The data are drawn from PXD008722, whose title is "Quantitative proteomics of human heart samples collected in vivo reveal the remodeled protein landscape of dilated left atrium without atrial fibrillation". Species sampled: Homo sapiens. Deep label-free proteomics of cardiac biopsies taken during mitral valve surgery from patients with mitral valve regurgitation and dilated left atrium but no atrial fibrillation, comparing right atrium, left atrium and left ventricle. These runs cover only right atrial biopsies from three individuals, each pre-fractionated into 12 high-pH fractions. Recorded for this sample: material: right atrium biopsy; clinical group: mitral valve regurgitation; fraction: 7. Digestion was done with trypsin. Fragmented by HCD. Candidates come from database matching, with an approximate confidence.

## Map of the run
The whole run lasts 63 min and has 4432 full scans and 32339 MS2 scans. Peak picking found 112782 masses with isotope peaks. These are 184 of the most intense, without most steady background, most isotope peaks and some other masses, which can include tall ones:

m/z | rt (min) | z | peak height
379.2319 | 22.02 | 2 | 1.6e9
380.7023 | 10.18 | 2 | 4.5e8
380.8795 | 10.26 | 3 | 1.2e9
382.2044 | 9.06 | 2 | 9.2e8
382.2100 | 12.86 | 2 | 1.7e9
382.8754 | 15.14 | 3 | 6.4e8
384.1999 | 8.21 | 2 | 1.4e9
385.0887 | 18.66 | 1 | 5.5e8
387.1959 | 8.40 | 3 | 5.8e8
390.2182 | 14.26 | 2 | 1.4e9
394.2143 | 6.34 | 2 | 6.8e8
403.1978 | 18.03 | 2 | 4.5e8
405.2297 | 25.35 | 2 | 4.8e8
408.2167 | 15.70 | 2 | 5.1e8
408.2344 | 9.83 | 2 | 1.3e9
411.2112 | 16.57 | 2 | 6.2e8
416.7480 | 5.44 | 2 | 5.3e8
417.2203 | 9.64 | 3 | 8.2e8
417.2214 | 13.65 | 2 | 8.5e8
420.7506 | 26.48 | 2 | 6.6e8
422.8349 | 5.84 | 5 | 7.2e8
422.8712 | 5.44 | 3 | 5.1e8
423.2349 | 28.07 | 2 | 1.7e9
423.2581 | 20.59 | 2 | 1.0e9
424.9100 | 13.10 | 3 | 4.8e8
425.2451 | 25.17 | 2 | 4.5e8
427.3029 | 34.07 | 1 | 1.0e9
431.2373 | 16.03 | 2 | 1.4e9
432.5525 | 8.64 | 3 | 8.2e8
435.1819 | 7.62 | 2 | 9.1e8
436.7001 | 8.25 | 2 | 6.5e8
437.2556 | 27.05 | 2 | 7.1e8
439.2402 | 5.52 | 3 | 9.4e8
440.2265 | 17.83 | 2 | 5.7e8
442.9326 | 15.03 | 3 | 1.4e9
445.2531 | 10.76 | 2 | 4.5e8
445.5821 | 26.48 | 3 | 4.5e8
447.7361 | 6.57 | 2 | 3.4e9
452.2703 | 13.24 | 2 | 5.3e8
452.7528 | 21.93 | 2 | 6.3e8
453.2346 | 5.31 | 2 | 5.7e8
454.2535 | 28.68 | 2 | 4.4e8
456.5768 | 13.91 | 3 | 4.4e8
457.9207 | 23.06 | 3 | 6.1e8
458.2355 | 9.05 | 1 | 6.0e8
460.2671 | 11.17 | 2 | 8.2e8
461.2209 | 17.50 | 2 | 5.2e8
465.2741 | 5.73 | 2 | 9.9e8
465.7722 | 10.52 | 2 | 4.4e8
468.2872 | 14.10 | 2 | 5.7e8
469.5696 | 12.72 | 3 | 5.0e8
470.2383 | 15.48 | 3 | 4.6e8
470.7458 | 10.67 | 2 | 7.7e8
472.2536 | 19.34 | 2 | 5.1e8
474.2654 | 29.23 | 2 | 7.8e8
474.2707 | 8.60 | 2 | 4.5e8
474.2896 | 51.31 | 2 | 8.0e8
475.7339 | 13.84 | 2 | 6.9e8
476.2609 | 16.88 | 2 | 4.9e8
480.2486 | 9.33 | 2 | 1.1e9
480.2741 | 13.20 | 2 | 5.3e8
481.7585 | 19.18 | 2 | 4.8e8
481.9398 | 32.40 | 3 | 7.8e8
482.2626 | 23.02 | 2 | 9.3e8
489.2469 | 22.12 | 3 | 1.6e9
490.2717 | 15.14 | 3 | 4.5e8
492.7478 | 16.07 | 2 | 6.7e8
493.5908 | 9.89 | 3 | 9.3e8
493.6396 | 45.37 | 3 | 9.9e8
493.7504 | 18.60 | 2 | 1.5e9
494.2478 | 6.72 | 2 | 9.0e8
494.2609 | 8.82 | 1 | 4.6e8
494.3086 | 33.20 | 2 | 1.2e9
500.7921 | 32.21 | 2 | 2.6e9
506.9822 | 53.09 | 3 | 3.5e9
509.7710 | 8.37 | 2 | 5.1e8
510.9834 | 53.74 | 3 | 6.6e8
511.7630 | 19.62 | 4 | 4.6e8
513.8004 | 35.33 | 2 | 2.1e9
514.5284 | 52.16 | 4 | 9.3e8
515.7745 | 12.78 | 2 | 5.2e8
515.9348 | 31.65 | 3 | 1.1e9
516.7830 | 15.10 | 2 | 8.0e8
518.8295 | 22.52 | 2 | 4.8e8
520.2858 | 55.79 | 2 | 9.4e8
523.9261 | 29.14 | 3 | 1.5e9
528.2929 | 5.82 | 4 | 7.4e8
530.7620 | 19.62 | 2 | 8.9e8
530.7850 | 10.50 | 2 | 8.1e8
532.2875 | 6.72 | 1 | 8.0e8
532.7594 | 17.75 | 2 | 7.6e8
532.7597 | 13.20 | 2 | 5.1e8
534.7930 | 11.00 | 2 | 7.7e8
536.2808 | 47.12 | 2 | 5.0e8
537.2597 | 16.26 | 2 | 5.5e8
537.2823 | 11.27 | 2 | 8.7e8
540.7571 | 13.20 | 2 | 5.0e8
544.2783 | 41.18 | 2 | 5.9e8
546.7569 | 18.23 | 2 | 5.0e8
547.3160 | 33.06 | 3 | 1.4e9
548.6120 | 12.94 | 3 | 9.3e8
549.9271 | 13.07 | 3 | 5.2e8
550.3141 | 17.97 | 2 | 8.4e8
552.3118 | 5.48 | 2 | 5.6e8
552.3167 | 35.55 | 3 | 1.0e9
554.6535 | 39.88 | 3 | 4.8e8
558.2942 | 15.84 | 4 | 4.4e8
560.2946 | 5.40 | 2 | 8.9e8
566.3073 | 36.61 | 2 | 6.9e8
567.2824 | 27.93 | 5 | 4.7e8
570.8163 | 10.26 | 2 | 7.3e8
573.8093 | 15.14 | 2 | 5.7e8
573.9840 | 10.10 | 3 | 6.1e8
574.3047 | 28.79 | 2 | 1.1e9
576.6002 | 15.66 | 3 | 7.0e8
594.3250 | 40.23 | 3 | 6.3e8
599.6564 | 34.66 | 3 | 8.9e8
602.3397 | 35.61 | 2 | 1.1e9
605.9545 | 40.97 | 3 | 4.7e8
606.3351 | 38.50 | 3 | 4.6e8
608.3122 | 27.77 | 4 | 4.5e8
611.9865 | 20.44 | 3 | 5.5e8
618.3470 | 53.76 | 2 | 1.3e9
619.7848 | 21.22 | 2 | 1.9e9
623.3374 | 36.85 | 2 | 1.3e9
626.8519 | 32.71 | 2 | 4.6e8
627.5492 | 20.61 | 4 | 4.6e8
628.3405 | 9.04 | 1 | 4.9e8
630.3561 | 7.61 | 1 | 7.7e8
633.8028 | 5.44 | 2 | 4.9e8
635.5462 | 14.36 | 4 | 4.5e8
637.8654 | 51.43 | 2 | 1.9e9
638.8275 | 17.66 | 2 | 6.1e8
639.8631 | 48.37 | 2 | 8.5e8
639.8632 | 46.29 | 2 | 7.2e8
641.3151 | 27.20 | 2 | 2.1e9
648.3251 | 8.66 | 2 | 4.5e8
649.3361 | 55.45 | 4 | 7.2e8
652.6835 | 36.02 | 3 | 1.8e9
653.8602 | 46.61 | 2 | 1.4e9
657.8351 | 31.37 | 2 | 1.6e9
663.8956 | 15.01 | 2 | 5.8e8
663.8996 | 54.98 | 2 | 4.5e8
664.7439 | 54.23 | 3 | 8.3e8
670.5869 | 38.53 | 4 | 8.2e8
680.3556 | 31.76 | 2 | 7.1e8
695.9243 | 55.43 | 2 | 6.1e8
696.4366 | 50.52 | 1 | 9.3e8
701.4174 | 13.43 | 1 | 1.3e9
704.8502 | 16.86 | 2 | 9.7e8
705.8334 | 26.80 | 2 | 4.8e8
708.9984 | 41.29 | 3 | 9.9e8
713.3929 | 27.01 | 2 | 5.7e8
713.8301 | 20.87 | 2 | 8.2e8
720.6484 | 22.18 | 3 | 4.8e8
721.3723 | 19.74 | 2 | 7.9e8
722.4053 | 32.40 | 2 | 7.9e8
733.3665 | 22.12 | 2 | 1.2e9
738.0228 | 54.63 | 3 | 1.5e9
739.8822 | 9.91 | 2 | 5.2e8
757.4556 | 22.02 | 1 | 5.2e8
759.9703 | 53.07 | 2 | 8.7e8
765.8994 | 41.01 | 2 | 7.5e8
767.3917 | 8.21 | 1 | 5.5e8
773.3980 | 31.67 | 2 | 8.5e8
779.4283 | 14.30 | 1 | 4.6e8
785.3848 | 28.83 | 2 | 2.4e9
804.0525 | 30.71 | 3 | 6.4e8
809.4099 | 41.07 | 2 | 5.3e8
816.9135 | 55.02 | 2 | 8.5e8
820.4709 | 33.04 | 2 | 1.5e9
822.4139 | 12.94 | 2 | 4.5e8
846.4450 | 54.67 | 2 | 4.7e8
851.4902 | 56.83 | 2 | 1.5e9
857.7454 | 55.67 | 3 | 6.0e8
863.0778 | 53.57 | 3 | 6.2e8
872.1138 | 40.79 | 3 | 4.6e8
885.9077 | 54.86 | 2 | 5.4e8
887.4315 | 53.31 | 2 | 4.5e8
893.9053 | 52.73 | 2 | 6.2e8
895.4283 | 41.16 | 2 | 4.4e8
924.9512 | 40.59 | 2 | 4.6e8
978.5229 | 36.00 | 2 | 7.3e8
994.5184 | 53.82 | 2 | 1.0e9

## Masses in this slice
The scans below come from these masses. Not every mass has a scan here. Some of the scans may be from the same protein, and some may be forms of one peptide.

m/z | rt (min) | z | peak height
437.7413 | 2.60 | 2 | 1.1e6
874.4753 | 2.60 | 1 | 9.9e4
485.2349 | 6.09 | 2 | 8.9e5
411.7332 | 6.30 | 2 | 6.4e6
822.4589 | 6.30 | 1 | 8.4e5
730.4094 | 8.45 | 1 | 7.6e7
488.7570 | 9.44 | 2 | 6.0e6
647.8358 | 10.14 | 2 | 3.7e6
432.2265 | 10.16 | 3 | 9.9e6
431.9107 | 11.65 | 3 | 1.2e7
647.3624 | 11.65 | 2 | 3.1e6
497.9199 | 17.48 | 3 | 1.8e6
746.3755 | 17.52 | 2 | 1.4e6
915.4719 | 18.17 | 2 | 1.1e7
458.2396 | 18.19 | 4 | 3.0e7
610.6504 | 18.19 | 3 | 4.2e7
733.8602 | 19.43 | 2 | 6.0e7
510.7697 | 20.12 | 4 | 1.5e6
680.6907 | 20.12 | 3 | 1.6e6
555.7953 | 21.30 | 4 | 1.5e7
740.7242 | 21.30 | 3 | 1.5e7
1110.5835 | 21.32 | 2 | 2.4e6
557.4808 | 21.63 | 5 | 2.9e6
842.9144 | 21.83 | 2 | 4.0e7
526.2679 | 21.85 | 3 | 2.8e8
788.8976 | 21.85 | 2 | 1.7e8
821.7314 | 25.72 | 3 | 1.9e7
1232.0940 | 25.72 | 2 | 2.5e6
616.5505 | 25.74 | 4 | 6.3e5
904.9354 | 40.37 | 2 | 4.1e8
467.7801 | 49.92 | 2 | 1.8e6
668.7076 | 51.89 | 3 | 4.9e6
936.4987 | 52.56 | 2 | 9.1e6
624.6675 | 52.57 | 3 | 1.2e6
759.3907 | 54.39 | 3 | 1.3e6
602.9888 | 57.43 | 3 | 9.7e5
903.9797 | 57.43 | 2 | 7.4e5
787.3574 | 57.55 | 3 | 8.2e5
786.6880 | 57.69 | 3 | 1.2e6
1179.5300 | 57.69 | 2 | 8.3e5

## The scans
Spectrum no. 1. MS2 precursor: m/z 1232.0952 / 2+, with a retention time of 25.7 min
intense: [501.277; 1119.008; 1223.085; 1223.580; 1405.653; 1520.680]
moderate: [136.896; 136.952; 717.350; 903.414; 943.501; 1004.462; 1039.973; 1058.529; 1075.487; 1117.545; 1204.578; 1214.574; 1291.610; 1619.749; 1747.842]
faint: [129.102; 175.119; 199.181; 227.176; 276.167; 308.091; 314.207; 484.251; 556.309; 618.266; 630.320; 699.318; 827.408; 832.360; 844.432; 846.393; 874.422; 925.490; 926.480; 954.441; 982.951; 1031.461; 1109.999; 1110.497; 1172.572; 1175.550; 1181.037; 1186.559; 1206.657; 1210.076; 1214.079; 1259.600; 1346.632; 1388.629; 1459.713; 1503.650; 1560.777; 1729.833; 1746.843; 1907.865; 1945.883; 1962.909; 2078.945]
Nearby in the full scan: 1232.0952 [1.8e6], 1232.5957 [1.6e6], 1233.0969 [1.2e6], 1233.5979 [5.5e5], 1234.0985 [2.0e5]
Peptide: IISANGC[+57.0215]KVDNSSLTGESEPQTR
Certainty: near certain
Lower-ranked matches: none close
Annotated peaks: y1 at 175.119; a2 at 199.181; b2 at 227.176; y2 at 276.167; b3 at 314.207; y4-17 at 484.251; y4 at 501.277; b6 at 556.309; y5 at 630.320; b7-17 at 699.318; y6 at 717.350; b8-17 at 827.408; b8 at 844.432; y7 at 846.393; y16^2 at 874.422; y8 at 903.414; b9-18 at 925.490; b9-17 at 926.480; b9 at 943.501; y17^2 at 954.441; y18^2 at 982.951; y9 at 1004.462; y19-17^2 at 1031.461; y19^2 at 1039.973; b10 at 1058.529; y20^2 at 1075.487; y21-18^2 at 1109.999; y21-17^2 at 1110.497; y10 at 1117.545; y21^2 at 1119.008; b11 at 1172.572; y22^2 at 1175.550; y11-18 at 1186.559; y11 at 1204.578; parent-18^2 at 1223.085; parent-17^2 at 1223.580; b12 at 1259.600; y12 at 1291.610; b13 at 1346.632; y13-17 at 1388.629; y13 at 1405.653; b14 at 1459.713; y14-17 at 1503.650; y14 at 1520.680; b15 at 1560.777; y15 at 1619.749; b17 at 1746.843; y16 at 1747.842; y17 at 1907.865; b19-17 at 1945.883; b19 at 1962.909; y19 at 2078.945

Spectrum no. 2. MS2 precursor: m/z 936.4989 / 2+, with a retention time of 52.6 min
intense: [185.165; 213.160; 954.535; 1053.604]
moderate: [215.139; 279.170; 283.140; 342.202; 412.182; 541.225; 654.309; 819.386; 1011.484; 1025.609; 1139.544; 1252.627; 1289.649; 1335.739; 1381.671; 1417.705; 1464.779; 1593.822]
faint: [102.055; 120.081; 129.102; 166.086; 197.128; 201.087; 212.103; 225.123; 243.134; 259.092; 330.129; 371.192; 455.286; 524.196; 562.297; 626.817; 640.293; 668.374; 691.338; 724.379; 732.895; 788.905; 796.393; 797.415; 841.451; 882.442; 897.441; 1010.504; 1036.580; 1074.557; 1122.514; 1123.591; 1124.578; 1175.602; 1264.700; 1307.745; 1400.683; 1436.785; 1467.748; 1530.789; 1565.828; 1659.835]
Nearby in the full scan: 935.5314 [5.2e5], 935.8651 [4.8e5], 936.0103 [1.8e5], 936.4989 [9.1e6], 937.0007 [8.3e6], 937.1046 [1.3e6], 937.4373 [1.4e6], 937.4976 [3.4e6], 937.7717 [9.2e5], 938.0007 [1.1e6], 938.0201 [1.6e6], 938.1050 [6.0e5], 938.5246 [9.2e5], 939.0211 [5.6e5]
Peptide: LVELQNTRVPNAEEIF
Certainty: near certain
Lower-ranked matches: none close
Annotated peaks: immonium E at 102.055; immonium F at 120.081; y1 at 166.086; a2 at 185.165; int VP at 197.128; int AE at 201.087; int PN at 212.103; b2 at 213.160; int EL-28 at 215.139; int EL-18 at 225.123; int EL at 243.134; int EE at 259.092; y2 at 279.170; int PNA at 283.140; int AEE at 330.129; b3 at 342.202; int ELQ at 371.192; int PNAE at 412.182; b4 at 455.286; int PNAEE at 541.225; int PNAEEI at 654.309; b12^2 at 668.374; b13-17^2 at 724.379; b13^2 at 732.895; b14-17^2 at 788.905; b14^2 at 797.415; y7 at 819.386; b8 at 954.535; a9 at 1025.609; b9-17 at 1036.580; b9 at 1053.604; y9 at 1074.557; y10 at 1175.602; b11 at 1264.700; y11 at 1289.649; a12 at 1307.745; b12 at 1335.739; y12-17 at 1400.683; y12 at 1417.705; a13 at 1436.785; b13 at 1464.779; y13 at 1530.789; a14 at 1565.828; b14 at 1593.822; y14 at 1659.835

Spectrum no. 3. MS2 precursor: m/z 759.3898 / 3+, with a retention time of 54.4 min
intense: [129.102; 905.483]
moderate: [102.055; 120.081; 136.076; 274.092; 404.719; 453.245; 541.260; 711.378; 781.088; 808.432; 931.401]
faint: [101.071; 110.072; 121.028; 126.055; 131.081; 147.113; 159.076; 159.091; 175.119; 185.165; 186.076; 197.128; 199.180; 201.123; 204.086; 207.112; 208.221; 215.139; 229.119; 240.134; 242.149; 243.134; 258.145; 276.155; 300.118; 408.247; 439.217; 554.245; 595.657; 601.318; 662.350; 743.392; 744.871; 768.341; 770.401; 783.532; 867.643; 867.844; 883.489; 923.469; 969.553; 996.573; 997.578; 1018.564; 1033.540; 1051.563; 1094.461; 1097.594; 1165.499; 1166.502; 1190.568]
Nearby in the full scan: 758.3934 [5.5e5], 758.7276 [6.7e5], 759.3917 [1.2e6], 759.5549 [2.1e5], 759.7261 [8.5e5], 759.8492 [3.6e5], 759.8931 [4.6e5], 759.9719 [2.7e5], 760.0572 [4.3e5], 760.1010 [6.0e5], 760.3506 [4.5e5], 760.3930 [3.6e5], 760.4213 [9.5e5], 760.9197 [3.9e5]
Peptide: DLIQGKDLLIAYYDVDYEK selected as M+2
Certainty: near certain
Lower-ranked matches: none close
Annotated peaks: immonium Q at 101.071; immonium E at 102.055; y1-18 at 129.102; immonium Y at 136.076; y1 at 147.113; a2 at 201.123; b2 at 229.119; y2-18 at 258.145; y2 at 276.155; y3 at 439.217; y4 at 554.245; y6 at 768.341; b7 at 770.401; b8 at 883.489; y7 at 931.401; b9 at 996.573; b9 iso1 at 997.578; y8 at 1094.461; y9 at 1165.499; y9 iso1 at 1166.502

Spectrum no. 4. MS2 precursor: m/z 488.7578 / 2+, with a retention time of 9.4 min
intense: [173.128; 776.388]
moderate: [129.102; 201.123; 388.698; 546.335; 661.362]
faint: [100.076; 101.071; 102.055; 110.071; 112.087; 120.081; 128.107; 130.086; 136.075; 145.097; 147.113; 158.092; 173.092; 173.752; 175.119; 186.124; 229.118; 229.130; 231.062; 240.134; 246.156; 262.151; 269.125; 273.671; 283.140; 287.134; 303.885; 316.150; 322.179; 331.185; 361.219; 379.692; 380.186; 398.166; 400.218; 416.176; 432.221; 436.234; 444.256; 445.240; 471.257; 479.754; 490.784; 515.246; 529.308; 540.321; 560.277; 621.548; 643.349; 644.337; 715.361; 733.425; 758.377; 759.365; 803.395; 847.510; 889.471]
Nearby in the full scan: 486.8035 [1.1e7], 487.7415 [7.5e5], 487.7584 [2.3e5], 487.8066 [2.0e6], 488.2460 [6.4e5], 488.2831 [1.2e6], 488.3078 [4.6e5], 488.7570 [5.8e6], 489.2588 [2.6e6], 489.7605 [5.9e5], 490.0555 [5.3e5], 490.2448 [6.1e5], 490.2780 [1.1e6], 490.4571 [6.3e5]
Peptide: SLDDGKVSR
Certainty: near certain
Lower-ranked matches: none close
Annotated peaks: immonium R-17 at 112.087; y1-17 at 158.092; a2 at 173.128; y1 at 175.119; int GK at 186.124; b2 at 201.123; int LD at 229.118; int DD at 231.062; y2 at 262.151; y5^2 at 273.671; b3 at 316.150; y6-18^2 at 322.179; y6^2 at 331.185; y3 at 361.219; y7-18^2 at 379.692; y7-17^2 at 380.186; y7^2 at 388.698; int DGKV at 400.218; int DDGK at 416.176; y8-18^2 at 436.234; y8^2 at 445.240; parent-18^2 at 479.754; y5-17 at 529.308; y5 at 546.335; y6-18 at 643.349; y6-17 at 644.337; y6 at 661.362; b7 at 715.361; y7-18 at 758.377; y7-17 at 759.365; y7 at 776.388; y8 at 889.471

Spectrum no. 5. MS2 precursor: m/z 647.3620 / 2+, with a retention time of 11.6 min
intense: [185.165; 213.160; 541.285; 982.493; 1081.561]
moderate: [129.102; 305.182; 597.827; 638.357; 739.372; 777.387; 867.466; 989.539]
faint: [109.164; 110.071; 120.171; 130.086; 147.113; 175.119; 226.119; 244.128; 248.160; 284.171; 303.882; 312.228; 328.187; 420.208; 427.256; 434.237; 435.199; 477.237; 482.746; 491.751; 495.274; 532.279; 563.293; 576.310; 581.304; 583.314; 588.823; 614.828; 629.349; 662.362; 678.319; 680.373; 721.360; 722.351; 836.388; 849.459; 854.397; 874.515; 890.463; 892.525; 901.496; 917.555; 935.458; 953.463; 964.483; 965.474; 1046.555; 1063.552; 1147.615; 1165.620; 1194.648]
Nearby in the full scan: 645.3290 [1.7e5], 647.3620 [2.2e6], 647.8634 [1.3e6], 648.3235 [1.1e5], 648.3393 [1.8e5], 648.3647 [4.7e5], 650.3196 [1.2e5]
Peptide: VIVDKYRDGTK
Certainty: near certain
Lower-ranked matches: none close
Annotated peaks: y1-18 at 129.102; y1-17 at 130.086; y1 at 147.113; a2 at 185.165; b2 at 213.160; int DK at 244.128; y2 at 248.160; y3 at 305.182; b3 at 312.228; int IVD at 328.187; y4 at 420.208; b4 at 427.256; y7^2 at 434.237; int YRD at 435.199; y8-18^2 at 482.746; y8^2 at 491.751; b8^2 at 495.274; y9-18^2 at 532.279; y9^2 at 541.285; int DKYR at 563.293; y5 at 576.310; y10-18^2 at 588.823; y10^2 at 597.827; parent-18^2 at 638.357; y6-18 at 721.360; y6-17 at 722.351; y6 at 739.372; y7-18 at 849.459; y7 at 867.466; b7 at 874.515; y8-18 at 964.483; y8-17 at 965.474; y8 at 982.493; b8 at 989.539; b9 at 1046.555; y9-18 at 1063.552; y9 at 1081.561; b10 at 1147.615; y10 at 1194.648

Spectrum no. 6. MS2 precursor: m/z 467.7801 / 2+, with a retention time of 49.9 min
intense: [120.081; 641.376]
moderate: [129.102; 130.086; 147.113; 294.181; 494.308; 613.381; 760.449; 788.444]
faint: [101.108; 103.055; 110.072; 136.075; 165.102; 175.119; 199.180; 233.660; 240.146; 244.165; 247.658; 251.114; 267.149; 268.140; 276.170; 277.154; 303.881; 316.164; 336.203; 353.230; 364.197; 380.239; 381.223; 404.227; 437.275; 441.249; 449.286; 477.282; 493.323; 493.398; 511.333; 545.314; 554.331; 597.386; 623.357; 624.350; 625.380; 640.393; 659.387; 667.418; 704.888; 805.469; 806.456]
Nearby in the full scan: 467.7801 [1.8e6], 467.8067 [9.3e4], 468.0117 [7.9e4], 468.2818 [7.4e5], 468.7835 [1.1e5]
Peptide: [-17.0265]-QRLLFFK
Certainty: near certain
Lower-ranked matches: none close
Annotated peaks: immonium K at 101.108; immonium F at 120.081; y1-18 at 129.102; y1-17 at 130.086; y1 at 147.113; a2 at 240.146; b4^2 at 247.658; b2-17 at 251.114; b2 at 268.140; y2-18 at 276.170; y2-17 at 277.154; y2 at 294.181; a3 at 353.230; b3-17 at 364.197; b3 at 381.223; y3 at 441.249; b4-17 at 477.282; b4 at 494.308; y4 at 554.331; a5 at 613.381; b5-17 at 624.350; b5 at 641.376; y5 at 667.418; a6 at 760.449; b6 at 788.444

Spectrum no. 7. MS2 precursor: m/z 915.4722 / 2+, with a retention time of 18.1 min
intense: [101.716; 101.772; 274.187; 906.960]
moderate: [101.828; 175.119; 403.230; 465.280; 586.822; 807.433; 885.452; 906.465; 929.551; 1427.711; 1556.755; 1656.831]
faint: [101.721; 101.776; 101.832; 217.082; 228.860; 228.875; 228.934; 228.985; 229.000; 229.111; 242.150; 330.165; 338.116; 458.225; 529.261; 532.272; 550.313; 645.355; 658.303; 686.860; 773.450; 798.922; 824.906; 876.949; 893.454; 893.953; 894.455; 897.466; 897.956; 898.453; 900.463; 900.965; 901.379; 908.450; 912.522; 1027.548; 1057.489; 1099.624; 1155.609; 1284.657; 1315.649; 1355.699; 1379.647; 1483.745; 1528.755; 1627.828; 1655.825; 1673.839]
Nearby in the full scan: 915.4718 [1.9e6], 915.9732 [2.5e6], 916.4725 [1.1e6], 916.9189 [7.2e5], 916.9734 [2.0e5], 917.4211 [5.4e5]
Peptide: SEIQAEQDRKIEEVR
Certainty: near certain
Lower-ranked matches: none close
Annotated peaks: y1 at 175.119; b2 at 217.082; int IQ at 242.150; y2 at 274.187; b3 at 330.165; y3 at 403.230; b4 at 458.225; y7^2 at 465.280; b5 at 529.261; y4 at 532.272; y9^2 at 586.822; y5 at 645.355; b6 at 658.303; y11^2 at 686.860; y6 at 773.450; y13-17^2 at 798.922; y13^2 at 807.433; parent-18^2 at 906.465; parent-17^2 at 906.960; y7-17 at 912.522; y7 at 929.551; y8-17 at 1027.548; b9 at 1057.489; y9-17 at 1155.609; y10-17 at 1284.657; y11-17 at 1355.699; b12 at 1427.711; y12-17 at 1483.745; a13 at 1528.755; b13 at 1556.755; a14 at 1627.828; b14 at 1655.825; b14 iso1 at 1656.831

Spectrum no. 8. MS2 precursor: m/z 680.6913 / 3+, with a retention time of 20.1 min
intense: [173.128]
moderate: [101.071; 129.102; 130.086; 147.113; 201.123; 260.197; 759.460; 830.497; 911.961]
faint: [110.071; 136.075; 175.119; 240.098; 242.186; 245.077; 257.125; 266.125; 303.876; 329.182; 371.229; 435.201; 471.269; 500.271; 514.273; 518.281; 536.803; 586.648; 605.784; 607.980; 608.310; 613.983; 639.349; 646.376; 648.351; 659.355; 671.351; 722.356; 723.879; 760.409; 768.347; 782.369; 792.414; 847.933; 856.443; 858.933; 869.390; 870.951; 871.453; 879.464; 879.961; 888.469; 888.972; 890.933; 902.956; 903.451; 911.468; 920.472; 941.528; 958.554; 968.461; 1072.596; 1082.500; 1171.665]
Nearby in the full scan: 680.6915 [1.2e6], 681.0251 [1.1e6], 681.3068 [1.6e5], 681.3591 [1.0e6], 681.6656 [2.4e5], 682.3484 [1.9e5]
Peptide: TVQQHQM[+15.9949]VNQALKEEIK
Certainty: near certain
Lower-ranked matches: none close
Annotated peaks: immonium Q at 101.071; immonium H at 110.071; y1-18 at 129.102; y1-17 at 130.086; y1 at 147.113; a2 at 173.128; b2 at 201.123; y2-18 at 242.186; int QQ at 257.125; y2 at 260.197; int QH at 266.125; b3 at 329.182; y3-18 at 371.229; b7^2 at 435.201; y8-17^2 at 471.269; y4-18 at 500.271; y4 at 518.281; y9^2 at 536.803; b10^2 at 605.784; y15^3 at 613.983; y5 at 646.376; parent-64^3 at 659.355; b6 at 722.356; y12^2 at 723.879; y6 at 759.460; y13-64^2 at 760.409; y13^2 at 792.414; y7 at 830.497; y14-17^2 at 847.933; y14^2 at 856.443; b7 at 869.390; y15-64^2 at 888.469; y15-64^2 iso1 at 888.972; b15^2 at 890.933; y15-18^2 at 911.468; y15-17^2 at 911.961; y15^2 at 920.472; y8-17 at 941.528; y8 at 958.554; b8 at 968.461; y9 at 1072.596; b9 at 1082.500; y10 at 1171.665

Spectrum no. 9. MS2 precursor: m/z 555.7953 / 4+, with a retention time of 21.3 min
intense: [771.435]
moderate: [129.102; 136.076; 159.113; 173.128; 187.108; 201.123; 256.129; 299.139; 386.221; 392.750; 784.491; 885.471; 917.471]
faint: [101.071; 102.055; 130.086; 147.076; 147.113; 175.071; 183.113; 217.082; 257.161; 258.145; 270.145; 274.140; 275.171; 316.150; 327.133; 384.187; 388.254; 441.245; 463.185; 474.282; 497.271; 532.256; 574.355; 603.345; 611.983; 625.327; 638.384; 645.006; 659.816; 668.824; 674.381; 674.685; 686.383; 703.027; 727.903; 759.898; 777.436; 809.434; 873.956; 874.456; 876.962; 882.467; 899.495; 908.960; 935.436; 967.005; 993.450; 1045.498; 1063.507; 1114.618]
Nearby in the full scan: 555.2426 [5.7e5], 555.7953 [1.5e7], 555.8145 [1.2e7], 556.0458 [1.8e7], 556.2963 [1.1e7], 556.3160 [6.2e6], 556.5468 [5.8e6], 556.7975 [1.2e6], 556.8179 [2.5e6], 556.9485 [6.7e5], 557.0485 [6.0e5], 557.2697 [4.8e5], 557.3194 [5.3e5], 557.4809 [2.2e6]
Peptide: ISSVSEVM[+15.9949]KESKQPASQLQK
Certainty: near certain
Lower-ranked matches: none close
Annotated peaks: immonium Q at 101.071; immonium E at 102.055; y1-18 at 129.102; y1-17 at 130.086; int SS-28 at 147.076; y1 at 147.113; int SV-28 at 159.113; a2 at 173.128; int SS at 175.071; b2-18 at 183.113; int SV at 187.108; b2 at 201.123; int SE at 217.082; int PAS at 256.129; y2-18 at 257.161; y2-17 at 258.145; b3-18 at 270.145; int SSV at 274.140; y2 at 275.171; int VSE at 316.150; int QPAS at 384.187; y7^2 at 386.221; y3 at 388.254; y8-18^2 at 441.245; int SEVM[+15.9949] at 463.185; int PASQL at 497.271; y5 at 603.345; y16^3 at 611.983; int PASQLQ at 625.327; y17^3 at 645.006; y6 at 674.381; y12^2 at 686.383; y19^3 at 703.027; y13-64^2 at 727.903; y13^2 at 759.898; y7 at 771.435; y14-64^2 at 777.436; y14^2 at 809.434; y15^2 at 873.956; y15^2 iso1 at 874.456; y8-17 at 882.467; y16-64^2 at 885.471; y8 at 899.495; y16-17^2 at 908.960; y16^2 at 917.471; y17^2 at 967.005; y10 at 1114.618

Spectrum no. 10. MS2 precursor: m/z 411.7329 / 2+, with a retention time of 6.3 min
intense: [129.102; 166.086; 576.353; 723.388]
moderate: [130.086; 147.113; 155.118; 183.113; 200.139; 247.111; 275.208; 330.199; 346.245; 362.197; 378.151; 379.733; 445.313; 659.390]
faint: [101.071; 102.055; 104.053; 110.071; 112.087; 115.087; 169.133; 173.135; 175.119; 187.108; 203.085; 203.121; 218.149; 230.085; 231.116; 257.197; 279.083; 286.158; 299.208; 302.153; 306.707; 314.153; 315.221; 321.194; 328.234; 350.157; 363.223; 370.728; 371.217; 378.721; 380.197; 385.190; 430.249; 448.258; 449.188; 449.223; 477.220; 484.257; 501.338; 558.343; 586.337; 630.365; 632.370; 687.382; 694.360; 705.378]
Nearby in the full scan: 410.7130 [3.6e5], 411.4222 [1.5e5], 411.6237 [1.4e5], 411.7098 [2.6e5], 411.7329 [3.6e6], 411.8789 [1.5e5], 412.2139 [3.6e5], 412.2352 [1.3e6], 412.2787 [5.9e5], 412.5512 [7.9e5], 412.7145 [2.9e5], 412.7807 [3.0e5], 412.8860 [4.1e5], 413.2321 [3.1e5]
Peptide: VM[+15.9949]MVAKK
Certainty: near certain
Lower-ranked matches: none close
Annotated peaks: immonium M at 104.053; y1-18 at 129.102; y1-17 at 130.086; y1 at 147.113; b2-64 at 183.113; b2 at 247.111; y2-18 at 257.197; y2 at 275.208; int VAK at 299.208; int MVA at 302.153; b3-64 at 314.153; y3-18 at 328.234; y6-64^2 at 330.199; y3 at 346.245; a3 at 350.157; y6^2 at 362.197; b3 at 378.151; parent-64^2 at 379.733; int MVAK at 430.249; y4 at 445.313; int M[+15.9949]MVA at 449.188; a4 at 449.223; b4 at 477.220; b5-64 at 484.257; y5 at 576.353; y6-64 at 659.390; y6 at 723.388

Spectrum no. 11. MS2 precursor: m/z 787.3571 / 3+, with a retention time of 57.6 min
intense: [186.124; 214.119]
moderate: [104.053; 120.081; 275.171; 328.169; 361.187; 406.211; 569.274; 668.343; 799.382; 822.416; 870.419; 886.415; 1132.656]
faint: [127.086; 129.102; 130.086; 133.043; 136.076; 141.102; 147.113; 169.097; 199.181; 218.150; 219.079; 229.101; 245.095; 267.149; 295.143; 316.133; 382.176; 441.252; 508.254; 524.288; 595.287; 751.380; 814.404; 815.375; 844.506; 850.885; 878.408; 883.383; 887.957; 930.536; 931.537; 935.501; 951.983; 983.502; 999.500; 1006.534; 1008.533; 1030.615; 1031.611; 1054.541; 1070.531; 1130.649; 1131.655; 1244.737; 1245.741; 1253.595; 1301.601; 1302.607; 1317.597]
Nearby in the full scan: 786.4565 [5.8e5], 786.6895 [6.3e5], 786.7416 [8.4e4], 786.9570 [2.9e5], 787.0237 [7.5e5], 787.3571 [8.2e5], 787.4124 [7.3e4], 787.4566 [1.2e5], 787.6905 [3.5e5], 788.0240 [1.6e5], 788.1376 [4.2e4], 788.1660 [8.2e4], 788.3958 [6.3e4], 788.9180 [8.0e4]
Peptide: NVFFSPMSM[+15.9949]SC[+57.0215]ALAMVYMGAK selected as M+2
Certainty: toss-up
Lower-ranked matches: NVFFSPM[+15.9949]SMSC[+57.0215]ALAMVYMGAK selected as M+2 (toss-up); NVFFSPMSMSC[+57.0215]ALAM[+15.9949]VYMGAK selected as M+2 (long shot)
Annotated peaks, taking the likeliest candidate: immonium M at 104.053; immonium F at 120.081; y1-18 at 129.102; y1-17 at 130.086; immonium C(cam) at 133.043; immonium Y at 136.076; y1 at 147.113; a2 at 186.124; b2 at 214.119; y2 at 218.150; int MS at 219.079; int PM at 229.101; int FF-28 at 267.149; y3 at 275.171; int FF at 295.143; int SPM at 316.133; b3 at 361.187; int FFS at 382.176; y4 at 406.211; b4 at 508.254; y5 at 569.274; b5 at 595.287; y6 at 668.343; y7 at 799.382; y8 at 870.419; y9 at 983.502; y10 at 1054.541; y12 at 1301.601; y12 iso1 at 1302.607

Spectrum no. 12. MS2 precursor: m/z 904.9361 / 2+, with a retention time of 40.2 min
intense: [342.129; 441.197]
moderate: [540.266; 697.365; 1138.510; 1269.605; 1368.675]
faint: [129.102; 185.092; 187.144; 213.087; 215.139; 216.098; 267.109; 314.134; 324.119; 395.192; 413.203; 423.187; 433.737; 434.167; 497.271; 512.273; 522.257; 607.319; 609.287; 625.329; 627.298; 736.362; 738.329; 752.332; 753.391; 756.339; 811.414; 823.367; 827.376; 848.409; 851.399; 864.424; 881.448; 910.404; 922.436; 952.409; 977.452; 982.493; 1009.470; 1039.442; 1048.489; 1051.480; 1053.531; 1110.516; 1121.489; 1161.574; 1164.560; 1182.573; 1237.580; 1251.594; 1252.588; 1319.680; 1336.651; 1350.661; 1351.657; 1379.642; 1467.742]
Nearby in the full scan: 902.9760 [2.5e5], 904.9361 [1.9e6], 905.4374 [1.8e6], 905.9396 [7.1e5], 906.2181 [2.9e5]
Peptide: TLSQW[+31.9898]IAENQDSLGSK
Certainty: toss-up
Lower-ranked matches: none close
Annotated peaks: y1-18 at 129.102; a2 at 187.144; b2 at 215.139; b4-17 at 413.203; y8 at 848.409; y9 at 977.452; y10 at 1048.489; y11 at 1161.574; y12 at 1379.642

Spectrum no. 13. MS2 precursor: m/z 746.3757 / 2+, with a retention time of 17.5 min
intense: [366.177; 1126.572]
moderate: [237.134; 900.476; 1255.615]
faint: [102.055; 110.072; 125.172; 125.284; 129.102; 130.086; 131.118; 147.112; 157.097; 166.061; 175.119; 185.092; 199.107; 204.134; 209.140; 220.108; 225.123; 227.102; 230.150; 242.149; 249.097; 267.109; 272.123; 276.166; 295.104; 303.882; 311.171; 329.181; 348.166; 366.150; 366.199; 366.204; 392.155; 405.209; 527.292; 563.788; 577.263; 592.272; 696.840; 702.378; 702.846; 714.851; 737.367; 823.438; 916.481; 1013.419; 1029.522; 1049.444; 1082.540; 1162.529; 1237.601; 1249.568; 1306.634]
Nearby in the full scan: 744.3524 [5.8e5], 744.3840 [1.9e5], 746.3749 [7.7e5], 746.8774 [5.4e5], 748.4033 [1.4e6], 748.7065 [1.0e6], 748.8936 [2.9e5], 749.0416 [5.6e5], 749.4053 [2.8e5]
Peptide: VHEPEPTPTVETR
Certainty: near certain
Lower-ranked matches: none close
Annotated peaks: immonium E at 102.055; immonium H at 110.072; y1 at 175.119; int PT at 199.107; a2 at 209.140; int EP at 227.102; b2 at 237.134; int HE-18 at 249.097; int HE at 267.109; y2 at 276.166; b3-18 at 348.166; b3 at 366.177; y3 at 405.209; y10^2 at 563.788; b5 at 592.272; y12^2 at 696.840; y6 at 702.378; parent-18^2 at 737.367; y8 at 900.476; y9 at 1029.522; y10 at 1126.572; y11-18 at 1237.601; y11 at 1255.615

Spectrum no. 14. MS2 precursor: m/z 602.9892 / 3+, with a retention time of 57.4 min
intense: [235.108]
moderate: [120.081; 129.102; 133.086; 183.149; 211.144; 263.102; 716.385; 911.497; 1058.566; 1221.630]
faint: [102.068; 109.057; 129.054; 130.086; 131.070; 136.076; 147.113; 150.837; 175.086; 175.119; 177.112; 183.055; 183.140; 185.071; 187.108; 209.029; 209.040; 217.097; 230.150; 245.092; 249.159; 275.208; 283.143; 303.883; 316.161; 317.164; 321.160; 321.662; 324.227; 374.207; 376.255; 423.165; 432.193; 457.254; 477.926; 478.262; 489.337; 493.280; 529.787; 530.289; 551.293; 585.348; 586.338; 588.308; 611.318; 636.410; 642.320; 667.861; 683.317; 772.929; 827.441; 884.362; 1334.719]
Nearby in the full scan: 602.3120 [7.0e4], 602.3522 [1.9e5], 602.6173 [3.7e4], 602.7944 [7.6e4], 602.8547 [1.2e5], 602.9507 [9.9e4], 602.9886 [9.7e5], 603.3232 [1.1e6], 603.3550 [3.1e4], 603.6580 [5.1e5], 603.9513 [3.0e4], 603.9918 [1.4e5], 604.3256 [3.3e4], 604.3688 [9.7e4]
Peptide: DFLPLYFGW[+31.9898]FLTKK
Certainty: very likely
Lower-ranked matches: none close
Annotated peaks: immonium F at 120.081; y1-18 at 129.102; y1-17 at 130.086; immonium Y at 136.076; y1 at 147.113; int LP-28 at 183.149; int LP at 211.144; int TK at 230.150; a2 at 235.108; b2-18 at 245.092; b2 at 263.102; y2 at 275.208; int LPL at 324.227; int PLY at 374.207; y3 at 376.255; int FGW[+31.9898] at 423.165; y11^3 at 477.926; y11^3 iso1 at 478.262; y4 at 489.337; y8^2 at 529.787; y9^2 at 611.318; y5 at 636.410; y10^2 at 667.861; y11^2 at 716.385; y12^2 at 772.929; y7 at 911.497; y8 at 1058.566; y9 at 1221.630; y10 at 1334.719

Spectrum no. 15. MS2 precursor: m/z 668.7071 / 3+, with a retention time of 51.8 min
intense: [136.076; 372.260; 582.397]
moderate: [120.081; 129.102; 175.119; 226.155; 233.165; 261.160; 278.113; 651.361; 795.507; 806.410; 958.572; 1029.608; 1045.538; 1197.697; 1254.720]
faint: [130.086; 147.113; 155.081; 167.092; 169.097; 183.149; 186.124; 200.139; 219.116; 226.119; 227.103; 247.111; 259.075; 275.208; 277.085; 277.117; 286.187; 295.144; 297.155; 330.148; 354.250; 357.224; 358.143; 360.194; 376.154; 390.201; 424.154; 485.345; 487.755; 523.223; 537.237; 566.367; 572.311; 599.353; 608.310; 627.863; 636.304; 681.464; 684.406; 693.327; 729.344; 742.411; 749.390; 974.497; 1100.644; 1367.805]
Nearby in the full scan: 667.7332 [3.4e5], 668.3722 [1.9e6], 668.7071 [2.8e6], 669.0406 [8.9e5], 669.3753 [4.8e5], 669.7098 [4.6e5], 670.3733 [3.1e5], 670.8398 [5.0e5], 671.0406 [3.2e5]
Peptide: LFEM[+15.9949]VLGPAAYNVPLPKK selected as M+1
Certainty: near certain
Lower-ranked matches: none close
Annotated peaks: immonium F at 120.081; y1-18 at 129.102; y1-17 at 130.086; immonium Y at 136.076; y1 at 147.113; int GP at 155.081; int PA at 169.097; int M[+15.9949]V-28 at 219.116; int GPA at 226.119; int PK at 226.155; a2 at 233.165; int M[+15.9949]V at 247.111; int EM[+15.9949]-18 at 259.075; b2 at 261.160; y2 at 275.208; int EM[+15.9949] at 277.085; int FE at 277.117; int YN at 278.113; int GPAA at 297.155; y3-18 at 354.250; int EM[+15.9949]V-18 at 358.143; int M[+15.9949]VL at 360.194; y3 at 372.260; int EM[+15.9949]V at 376.154; b3 at 390.201; int FEM[+15.9949] at 424.154; y4 at 485.345; int FEM[+15.9949]V at 523.223; b4 at 537.237; b5-64 at 572.311; y5 at 582.397; y11^2 at 599.353; a5 at 608.310; y12^2 at 627.863; b5 at 636.304; y6 at 681.464; y13^2 at 684.406; b7-64 at 742.411; b6 at 749.390; y7 at 795.507; b7 at 806.410; y8 at 958.572; b9 at 974.497; y9 at 1029.608; b10 at 1045.538; y10 at 1100.644; y11 at 1197.697; y12 at 1254.720; y13 at 1367.805

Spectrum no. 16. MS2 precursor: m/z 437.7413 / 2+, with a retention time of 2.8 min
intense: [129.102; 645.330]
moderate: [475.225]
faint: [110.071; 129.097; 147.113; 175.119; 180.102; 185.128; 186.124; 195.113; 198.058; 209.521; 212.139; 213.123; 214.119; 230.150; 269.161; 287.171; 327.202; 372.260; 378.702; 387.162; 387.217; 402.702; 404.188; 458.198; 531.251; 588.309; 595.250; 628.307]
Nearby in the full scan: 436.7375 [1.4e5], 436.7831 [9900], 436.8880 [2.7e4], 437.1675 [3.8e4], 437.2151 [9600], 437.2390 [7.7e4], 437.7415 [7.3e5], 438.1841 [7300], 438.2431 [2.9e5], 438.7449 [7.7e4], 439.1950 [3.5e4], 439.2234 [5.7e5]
Peptide: TKGLAGGDR
Certainty: near certain
Lower-ranked matches: none close
Annotated peaks: y1 at 175.119; int LA at 185.128; int KG at 186.124; b2-18 at 212.139; b2-17 at 213.123; b2 at 230.150; b3-18 at 269.161; b3 at 287.171; y8-17^2 at 378.702; y4-17 at 387.162; y8^2 at 387.217; y4 at 404.188; y5-17 at 458.198; y5 at 475.225; y6 at 588.309; y7-17 at 628.307; y7 at 645.330

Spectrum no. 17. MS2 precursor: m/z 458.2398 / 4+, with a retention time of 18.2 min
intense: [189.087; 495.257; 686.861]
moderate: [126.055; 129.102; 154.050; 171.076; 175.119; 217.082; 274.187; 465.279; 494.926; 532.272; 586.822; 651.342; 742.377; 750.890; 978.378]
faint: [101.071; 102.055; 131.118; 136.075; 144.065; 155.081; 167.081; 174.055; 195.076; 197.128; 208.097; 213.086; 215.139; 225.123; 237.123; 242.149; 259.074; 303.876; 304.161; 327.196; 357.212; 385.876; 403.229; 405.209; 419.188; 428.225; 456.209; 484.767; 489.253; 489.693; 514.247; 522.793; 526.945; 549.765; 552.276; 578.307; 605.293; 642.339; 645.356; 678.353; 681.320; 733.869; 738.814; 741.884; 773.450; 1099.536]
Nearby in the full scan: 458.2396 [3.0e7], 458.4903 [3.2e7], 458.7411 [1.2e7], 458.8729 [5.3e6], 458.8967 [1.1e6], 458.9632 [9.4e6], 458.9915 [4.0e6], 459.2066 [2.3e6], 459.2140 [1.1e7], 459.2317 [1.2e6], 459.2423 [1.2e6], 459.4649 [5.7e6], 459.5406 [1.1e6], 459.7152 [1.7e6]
The same neutral mass as scan 7, in a different charge state and at about the same time. Recurring here: that scan's y2, y3, y4, y5, y6, y7^2, y9^2 and y11^2.
Peptide: SEIQAEQDRKIEEVR
Certainty: near certain
Lower-ranked matches: none close
Annotated peaks: immonium Q at 101.071; immonium E at 102.055; y1 at 175.119; a2 at 189.087; b2 at 217.082; int IQ at 242.149; y2 at 274.187; y3 at 403.229; y7^2 at 465.279; y8^2 at 522.793; y4 at 532.272; y9-17^2 at 578.307; y9^2 at 586.822; y10-18^2 at 642.339; y5 at 645.356; y10^2 at 651.342; y11-17^2 at 678.353; y11^2 at 686.861; y12-18^2 at 741.884; y12-17^2 at 742.377; y12^2 at 750.890; y6 at 773.450

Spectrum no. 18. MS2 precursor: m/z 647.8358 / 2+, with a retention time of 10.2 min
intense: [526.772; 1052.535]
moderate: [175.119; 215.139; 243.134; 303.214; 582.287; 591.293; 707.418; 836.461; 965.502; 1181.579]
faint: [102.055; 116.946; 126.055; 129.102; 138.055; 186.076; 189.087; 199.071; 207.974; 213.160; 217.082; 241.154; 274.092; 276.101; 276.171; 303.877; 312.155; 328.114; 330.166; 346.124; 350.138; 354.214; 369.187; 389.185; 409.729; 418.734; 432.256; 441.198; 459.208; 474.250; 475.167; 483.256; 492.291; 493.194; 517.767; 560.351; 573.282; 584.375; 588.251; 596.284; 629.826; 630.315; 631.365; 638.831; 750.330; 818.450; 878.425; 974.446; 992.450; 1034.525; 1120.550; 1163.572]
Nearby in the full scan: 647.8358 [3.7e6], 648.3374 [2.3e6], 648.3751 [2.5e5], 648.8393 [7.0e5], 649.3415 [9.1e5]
Peptide: IESEEFKEKR
Certainty: near certain
Lower-ranked matches: none close
Annotated peaks: immonium E at 102.055; y1 at 175.119; int ES-28 at 189.087; int ES-18 at 199.071; a2 at 215.139; int ES at 217.082; b2 at 243.134; int FK at 276.171; y2 at 303.214; b3-18 at 312.155; int ESE-18 at 328.114; b3 at 330.166; int ESE at 346.124; y5^2 at 354.214; y6-18^2 at 409.729; y6^2 at 418.734; y3 at 432.256; b4-18 at 441.198; b4 at 459.208; y7-18^2 at 474.250; int ESEE at 475.167; y7^2 at 483.256; int SEEF at 493.194; y8-18^2 at 517.767; y8^2 at 526.772; y4 at 560.351; y9-18^2 at 582.287; b5 at 588.251; y9^2 at 591.293; parent-18^2 at 638.831; y5 at 707.418; y6-18 at 818.450; y6 at 836.461; y7 at 965.502; b8-18 at 974.446; b8 at 992.450; y8-18 at 1034.525; y8 at 1052.535; b9 at 1120.550; y9-18 at 1163.572; y9 at 1181.579

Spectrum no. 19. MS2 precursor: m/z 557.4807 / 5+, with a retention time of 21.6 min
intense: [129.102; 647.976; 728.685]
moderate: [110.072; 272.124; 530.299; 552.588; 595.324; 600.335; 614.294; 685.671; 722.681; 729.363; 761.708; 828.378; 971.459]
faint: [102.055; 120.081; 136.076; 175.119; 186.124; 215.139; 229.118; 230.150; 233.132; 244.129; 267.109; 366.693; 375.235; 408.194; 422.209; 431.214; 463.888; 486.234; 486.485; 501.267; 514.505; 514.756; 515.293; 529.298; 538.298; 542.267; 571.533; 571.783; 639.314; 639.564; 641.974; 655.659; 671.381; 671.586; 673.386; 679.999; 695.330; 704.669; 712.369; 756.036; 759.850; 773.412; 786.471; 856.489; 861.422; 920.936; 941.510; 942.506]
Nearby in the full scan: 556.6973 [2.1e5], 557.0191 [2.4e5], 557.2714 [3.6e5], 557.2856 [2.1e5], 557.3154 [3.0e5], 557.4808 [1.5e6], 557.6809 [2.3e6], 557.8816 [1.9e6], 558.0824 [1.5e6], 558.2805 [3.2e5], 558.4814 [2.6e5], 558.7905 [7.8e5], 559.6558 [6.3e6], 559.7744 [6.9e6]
Peptide: no peptide assigned

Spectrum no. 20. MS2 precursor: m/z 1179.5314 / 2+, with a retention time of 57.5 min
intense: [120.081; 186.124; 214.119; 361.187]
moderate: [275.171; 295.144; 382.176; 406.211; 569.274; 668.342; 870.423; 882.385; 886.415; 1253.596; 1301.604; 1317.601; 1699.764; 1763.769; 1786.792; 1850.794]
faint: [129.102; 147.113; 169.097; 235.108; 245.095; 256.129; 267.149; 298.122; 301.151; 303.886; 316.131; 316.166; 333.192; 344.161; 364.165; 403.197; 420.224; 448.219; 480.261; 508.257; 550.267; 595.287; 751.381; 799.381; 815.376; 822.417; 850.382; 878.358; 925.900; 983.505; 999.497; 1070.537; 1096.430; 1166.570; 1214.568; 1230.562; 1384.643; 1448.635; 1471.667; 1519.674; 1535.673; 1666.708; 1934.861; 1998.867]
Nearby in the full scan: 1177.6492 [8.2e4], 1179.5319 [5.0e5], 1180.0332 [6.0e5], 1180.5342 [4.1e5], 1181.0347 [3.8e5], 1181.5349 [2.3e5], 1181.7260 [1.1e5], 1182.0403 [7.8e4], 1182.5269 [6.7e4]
Peptide: NVFFSPMSMSC[+57.0215]ALAM[+15.9949]VYMGAK
Certainty: near certain
Lower-ranked matches: none close
Annotated peaks: immonium F at 120.081; y1-18 at 129.102; y1 at 147.113; a2 at 186.124; b2 at 214.119; int FS at 235.108; int FF-28 at 267.149; y3 at 275.171; int FF at 295.144; int SPM-18 at 298.122; int SPM at 316.131; a3 at 333.192; b3-17 at 344.161; b3 at 361.187; int FFS-18 at 364.165; int FFS at 382.176; y4 at 406.211; a4 at 480.261; b4 at 508.257; y5 at 569.274; b5 at 595.287; y6 at 668.342; y7-64 at 751.381; y7 at 815.376; y8-64 at 822.417; y16-64^2 at 850.382; y16^2 at 882.385; y8 at 886.415; y17^2 at 925.900; y9 at 999.497; y10 at 1070.537; y11-64 at 1166.570; y11 at 1230.562; y12-64 at 1253.596; y12 at 1317.601; y13-64 at 1384.643; y13 at 1448.635; y14-64 at 1471.667; y14 at 1535.673; y15 at 1666.708; y16-64 at 1699.764; y16 at 1763.769; y17-64 at 1786.792; y17 at 1850.794

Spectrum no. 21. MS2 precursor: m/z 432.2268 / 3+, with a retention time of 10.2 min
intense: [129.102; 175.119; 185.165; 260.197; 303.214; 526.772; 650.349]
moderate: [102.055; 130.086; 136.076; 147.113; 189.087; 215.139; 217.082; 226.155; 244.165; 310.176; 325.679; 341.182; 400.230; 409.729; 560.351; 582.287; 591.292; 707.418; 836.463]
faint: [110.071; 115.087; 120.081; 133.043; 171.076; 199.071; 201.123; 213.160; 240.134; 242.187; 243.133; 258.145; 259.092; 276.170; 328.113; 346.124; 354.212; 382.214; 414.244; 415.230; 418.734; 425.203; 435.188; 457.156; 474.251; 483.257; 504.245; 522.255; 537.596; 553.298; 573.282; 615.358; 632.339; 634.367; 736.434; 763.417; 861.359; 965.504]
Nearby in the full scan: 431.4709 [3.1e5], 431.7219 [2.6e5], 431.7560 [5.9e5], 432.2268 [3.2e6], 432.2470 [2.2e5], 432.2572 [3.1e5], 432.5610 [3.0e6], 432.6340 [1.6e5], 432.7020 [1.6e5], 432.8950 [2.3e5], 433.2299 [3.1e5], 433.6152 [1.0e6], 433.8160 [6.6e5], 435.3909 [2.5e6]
Same neutral mass as scan 18, in a different charge state and at about the same time. Shared peaks include that scan's y5, y5^2, y6, y6^2, y7, y7^2, y8^2 and y9^2.
Peptide: IESEEFKEKR
Certainty: near certain
Lower-ranked matches: none close
Annotated peaks: immonium E at 102.055; immonium F at 120.081; y1 at 175.119; a2 at 215.139; b2 at 243.133; y2 at 303.214; int ESE-18 at 328.113; int ESE at 346.124; y5^2 at 354.212; y6-18^2 at 409.729; y3-18 at 414.244; y3-17 at 415.230; y6^2 at 418.734; y7-18^2 at 474.251; y7^2 at 483.257; y8^2 at 526.772; y4 at 560.351; y9-18^2 at 582.287; y9^2 at 591.292; y5 at 707.418; y6 at 836.463; y7 at 965.504

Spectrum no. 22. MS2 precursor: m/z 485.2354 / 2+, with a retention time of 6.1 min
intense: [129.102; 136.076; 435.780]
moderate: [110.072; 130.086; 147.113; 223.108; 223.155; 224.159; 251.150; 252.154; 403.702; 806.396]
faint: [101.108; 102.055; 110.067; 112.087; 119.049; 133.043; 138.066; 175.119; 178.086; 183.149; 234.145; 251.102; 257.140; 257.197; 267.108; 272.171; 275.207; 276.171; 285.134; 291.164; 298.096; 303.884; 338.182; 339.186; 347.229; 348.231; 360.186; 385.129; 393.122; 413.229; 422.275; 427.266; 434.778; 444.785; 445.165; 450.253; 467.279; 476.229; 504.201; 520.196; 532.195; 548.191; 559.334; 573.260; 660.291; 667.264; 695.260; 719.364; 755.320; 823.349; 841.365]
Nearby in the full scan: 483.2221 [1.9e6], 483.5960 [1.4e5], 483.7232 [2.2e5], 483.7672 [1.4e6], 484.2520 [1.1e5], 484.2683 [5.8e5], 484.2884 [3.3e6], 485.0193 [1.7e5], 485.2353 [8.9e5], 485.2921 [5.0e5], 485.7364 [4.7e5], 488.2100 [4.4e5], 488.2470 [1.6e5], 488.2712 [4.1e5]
Peptide: YSC[+57.0215]HFKK
Certainty: near certain
Lower-ranked matches: none close
Annotated peaks: immonium K at 101.108; immonium H at 110.072; y1-18 at 129.102; y1-17 at 130.086; immonium C(cam) at 133.043; immonium Y at 136.076; y1 at 147.113; a2 at 223.108; b2 at 251.102; int HF-28 at 257.140; y2-18 at 257.197; y2 at 275.207; int FK at 276.171; int HF at 285.134; int C[+57.0215]H at 298.096; y5^2 at 360.186; int SC[+57.0215]H at 385.129; b3-18 at 393.122; y6^2 at 403.702; int HFK at 413.229; y3 at 422.275; int C[+57.0215]HF at 445.165; parent-18^2 at 476.229; a4 at 520.196; int SC[+57.0215]HF at 532.195; b4 at 548.191; y4 at 559.334; int C[+57.0215]HFK at 573.260; a5 at 667.264; b5 at 695.260; y5 at 719.364; y6 at 806.396; b6 at 823.349

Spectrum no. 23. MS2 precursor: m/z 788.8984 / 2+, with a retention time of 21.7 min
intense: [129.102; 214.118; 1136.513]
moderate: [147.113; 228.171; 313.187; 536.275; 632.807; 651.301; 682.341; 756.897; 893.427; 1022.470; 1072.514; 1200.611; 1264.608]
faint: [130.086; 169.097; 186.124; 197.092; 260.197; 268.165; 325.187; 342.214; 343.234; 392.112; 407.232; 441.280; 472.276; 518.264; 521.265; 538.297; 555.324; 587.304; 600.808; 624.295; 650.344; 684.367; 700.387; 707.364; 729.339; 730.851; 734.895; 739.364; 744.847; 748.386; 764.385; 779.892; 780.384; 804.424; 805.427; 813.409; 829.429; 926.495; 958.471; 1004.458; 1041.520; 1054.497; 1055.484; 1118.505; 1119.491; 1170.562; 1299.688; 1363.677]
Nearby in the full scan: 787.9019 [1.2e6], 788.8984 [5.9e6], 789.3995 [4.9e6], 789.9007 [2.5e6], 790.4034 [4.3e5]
Peptide: VNVKNEEIDEM[+15.9949]IK
Certainty: near certain
Lower-ranked matches: none close
Annotated peaks: y1-18 at 129.102; y1-17 at 130.086; y1 at 147.113; a2 at 186.124; b2-17 at 197.092; b2 at 214.118; int VK at 228.171; y2 at 260.197; b3 at 313.187; int NVK at 342.214; y3-64 at 343.234; int DEM[+15.9949] at 392.112; y3 at 407.232; b4 at 441.280; y4-64 at 472.276; y4-18 at 518.264; b9^2 at 521.265; y4 at 536.275; b5-17 at 538.297; b5 at 555.324; y5-64 at 587.304; y10-64^2 at 600.808; y10-17^2 at 624.295; y10^2 at 632.807; y11-64^2 at 650.344; y5 at 651.301; y11^2 at 682.341; b6 at 684.367; y6-64 at 700.387; y12-64^2 at 707.364; y12-17^2 at 730.851; y12^2 at 739.364; parent-64^2 at 756.897; y6 at 764.385; parent-18^2 at 779.892; parent-17^2 at 780.384; b7 at 813.409; y7-64 at 829.429; y7 at 893.427; b8 at 926.495; y8-64 at 958.471; y8-18 at 1004.458; y8 at 1022.470; b9 at 1041.520; y9-64 at 1072.514; y9-18 at 1118.505; y9-17 at 1119.491; y9 at 1136.513; b10 at 1170.562; y10-64 at 1200.611; y10 at 1264.608; y11 at 1363.677

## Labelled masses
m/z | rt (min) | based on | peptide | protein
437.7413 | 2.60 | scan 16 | TKGLAGGDR | MAP1S
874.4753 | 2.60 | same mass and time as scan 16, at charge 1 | TKGLAGGDR | MAP1S
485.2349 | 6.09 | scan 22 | YSC[+57.0215]HFKK | PREP
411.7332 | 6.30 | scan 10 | VM[+15.9949]MVAKK | PDIA3
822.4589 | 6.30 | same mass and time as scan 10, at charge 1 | VM[+15.9949]MVAKK | PDIA3
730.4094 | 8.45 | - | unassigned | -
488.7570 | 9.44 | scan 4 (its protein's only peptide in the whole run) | SLDDGKVSR | SEC23IP (rests on one peptide)
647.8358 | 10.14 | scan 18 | IESEEFKEKR | BOLA3
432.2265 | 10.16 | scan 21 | IESEEFKEKR | BOLA3
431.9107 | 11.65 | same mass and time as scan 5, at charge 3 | VIVDKYRDGTK | CNP
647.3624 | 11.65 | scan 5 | VIVDKYRDGTK | CNP
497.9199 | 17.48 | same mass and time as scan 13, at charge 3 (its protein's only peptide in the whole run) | VHEPEPTPTVETR | SLC16A2 (rests on one peptide)
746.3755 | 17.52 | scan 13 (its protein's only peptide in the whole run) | VHEPEPTPTVETR | SLC16A2 (rests on one peptide)
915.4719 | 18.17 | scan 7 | SEIQAEQDRKIEEVR | IMMT
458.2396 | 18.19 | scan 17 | SEIQAEQDRKIEEVR | IMMT
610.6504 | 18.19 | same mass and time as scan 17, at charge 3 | SEIQAEQDRKIEEVR | IMMT
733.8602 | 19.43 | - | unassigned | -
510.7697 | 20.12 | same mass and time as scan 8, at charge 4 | TVQQHQM[+15.9949]VNQALKEEIK | BOLA3
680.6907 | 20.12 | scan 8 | TVQQHQM[+15.9949]VNQALKEEIK | BOLA3
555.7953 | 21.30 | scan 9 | ISSVSEVM[+15.9949]KESKQPASQLQK | IMMT
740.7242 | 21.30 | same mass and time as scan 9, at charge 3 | ISSVSEVM[+15.9949]KESKQPASQLQK | IMMT
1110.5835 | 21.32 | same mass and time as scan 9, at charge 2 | ISSVSEVM[+15.9949]KESKQPASQLQK | IMMT
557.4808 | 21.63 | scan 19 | unassigned | -
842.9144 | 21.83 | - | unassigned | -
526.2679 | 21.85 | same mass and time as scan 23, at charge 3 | VNVKNEEIDEM[+15.9949]IK | MYL2
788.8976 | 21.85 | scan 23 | VNVKNEEIDEM[+15.9949]IK | MYL2
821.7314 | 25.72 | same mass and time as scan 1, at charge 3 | IISANGC[+57.0215]KVDNSSLTGESEPQTR | ATP1A1
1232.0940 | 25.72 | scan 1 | IISANGC[+57.0215]KVDNSSLTGESEPQTR | ATP1A1
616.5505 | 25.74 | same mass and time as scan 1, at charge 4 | IISANGC[+57.0215]KVDNSSLTGESEPQTR | ATP1A1
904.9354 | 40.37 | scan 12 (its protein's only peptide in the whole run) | TLSQW[+31.9898]IAENQDSLGSK (only a guess) | MPI, if the peptide is right (rests on one peptide)
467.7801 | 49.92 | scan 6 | [-17.0265]-QRLLFFK | PACSIN3
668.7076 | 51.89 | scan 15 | LFEM[+15.9949]VLGPAAYNVPLPKK selected as M+1 | IMMT
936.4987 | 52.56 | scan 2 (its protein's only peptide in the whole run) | LVELQNTRVPNAEEIF | TARS2 (rests on one peptide)
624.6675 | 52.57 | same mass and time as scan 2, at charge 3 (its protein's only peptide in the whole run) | LVELQNTRVPNAEEIF | TARS2 (rests on one peptide)
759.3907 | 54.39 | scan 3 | DLIQGKDLLIAYYDVDYEK selected as M+2 | PDIA3
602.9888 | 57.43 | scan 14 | DFLPLYFGW[+31.9898]FLTKK | CNP
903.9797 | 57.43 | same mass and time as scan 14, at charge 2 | DFLPLYFGW[+31.9898]FLTKK | CNP
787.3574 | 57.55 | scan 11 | NVFFSPMSM[+15.9949]SC[+57.0215]ALAMVYMGAK selected as M+2 (site uncertain) | SERPINB6
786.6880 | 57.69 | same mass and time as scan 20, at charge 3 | NVFFSPMSMSC[+57.0215]ALAM[+15.9949]VYMGAK | SERPINB6
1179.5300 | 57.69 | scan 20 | NVFFSPMSMSC[+57.0215]ALAM[+15.9949]VYMGAK | SERPINB6

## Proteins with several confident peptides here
- Scans 3 and 10: 2 peptides of Protein disulfide-isomerase A3 (PDIA3, P30101). These scans cover residues 253-271 and 283-289 of its 505 residues.
- Scans 5 and 14: 2 peptides of 2',3'-cyclic-nucleotide 3'-phosphodiesterase (CNP, P09543). These scans cover residues 69-79 and 184-197 of its 421 residues.
- Scans 7, 9, 15 and 17: 3 peptides of MICOS complex subunit MIC60 (IMMT, Q16891). These scans cover residues 85-102, 111-130 and 458-472 of its 758 residues.
- Scans 8, 18 and 21: 2 peptides of BolA-like protein 3 (BOLA3, Q53S33). These scans cover residues 67-93 of its 107 residues.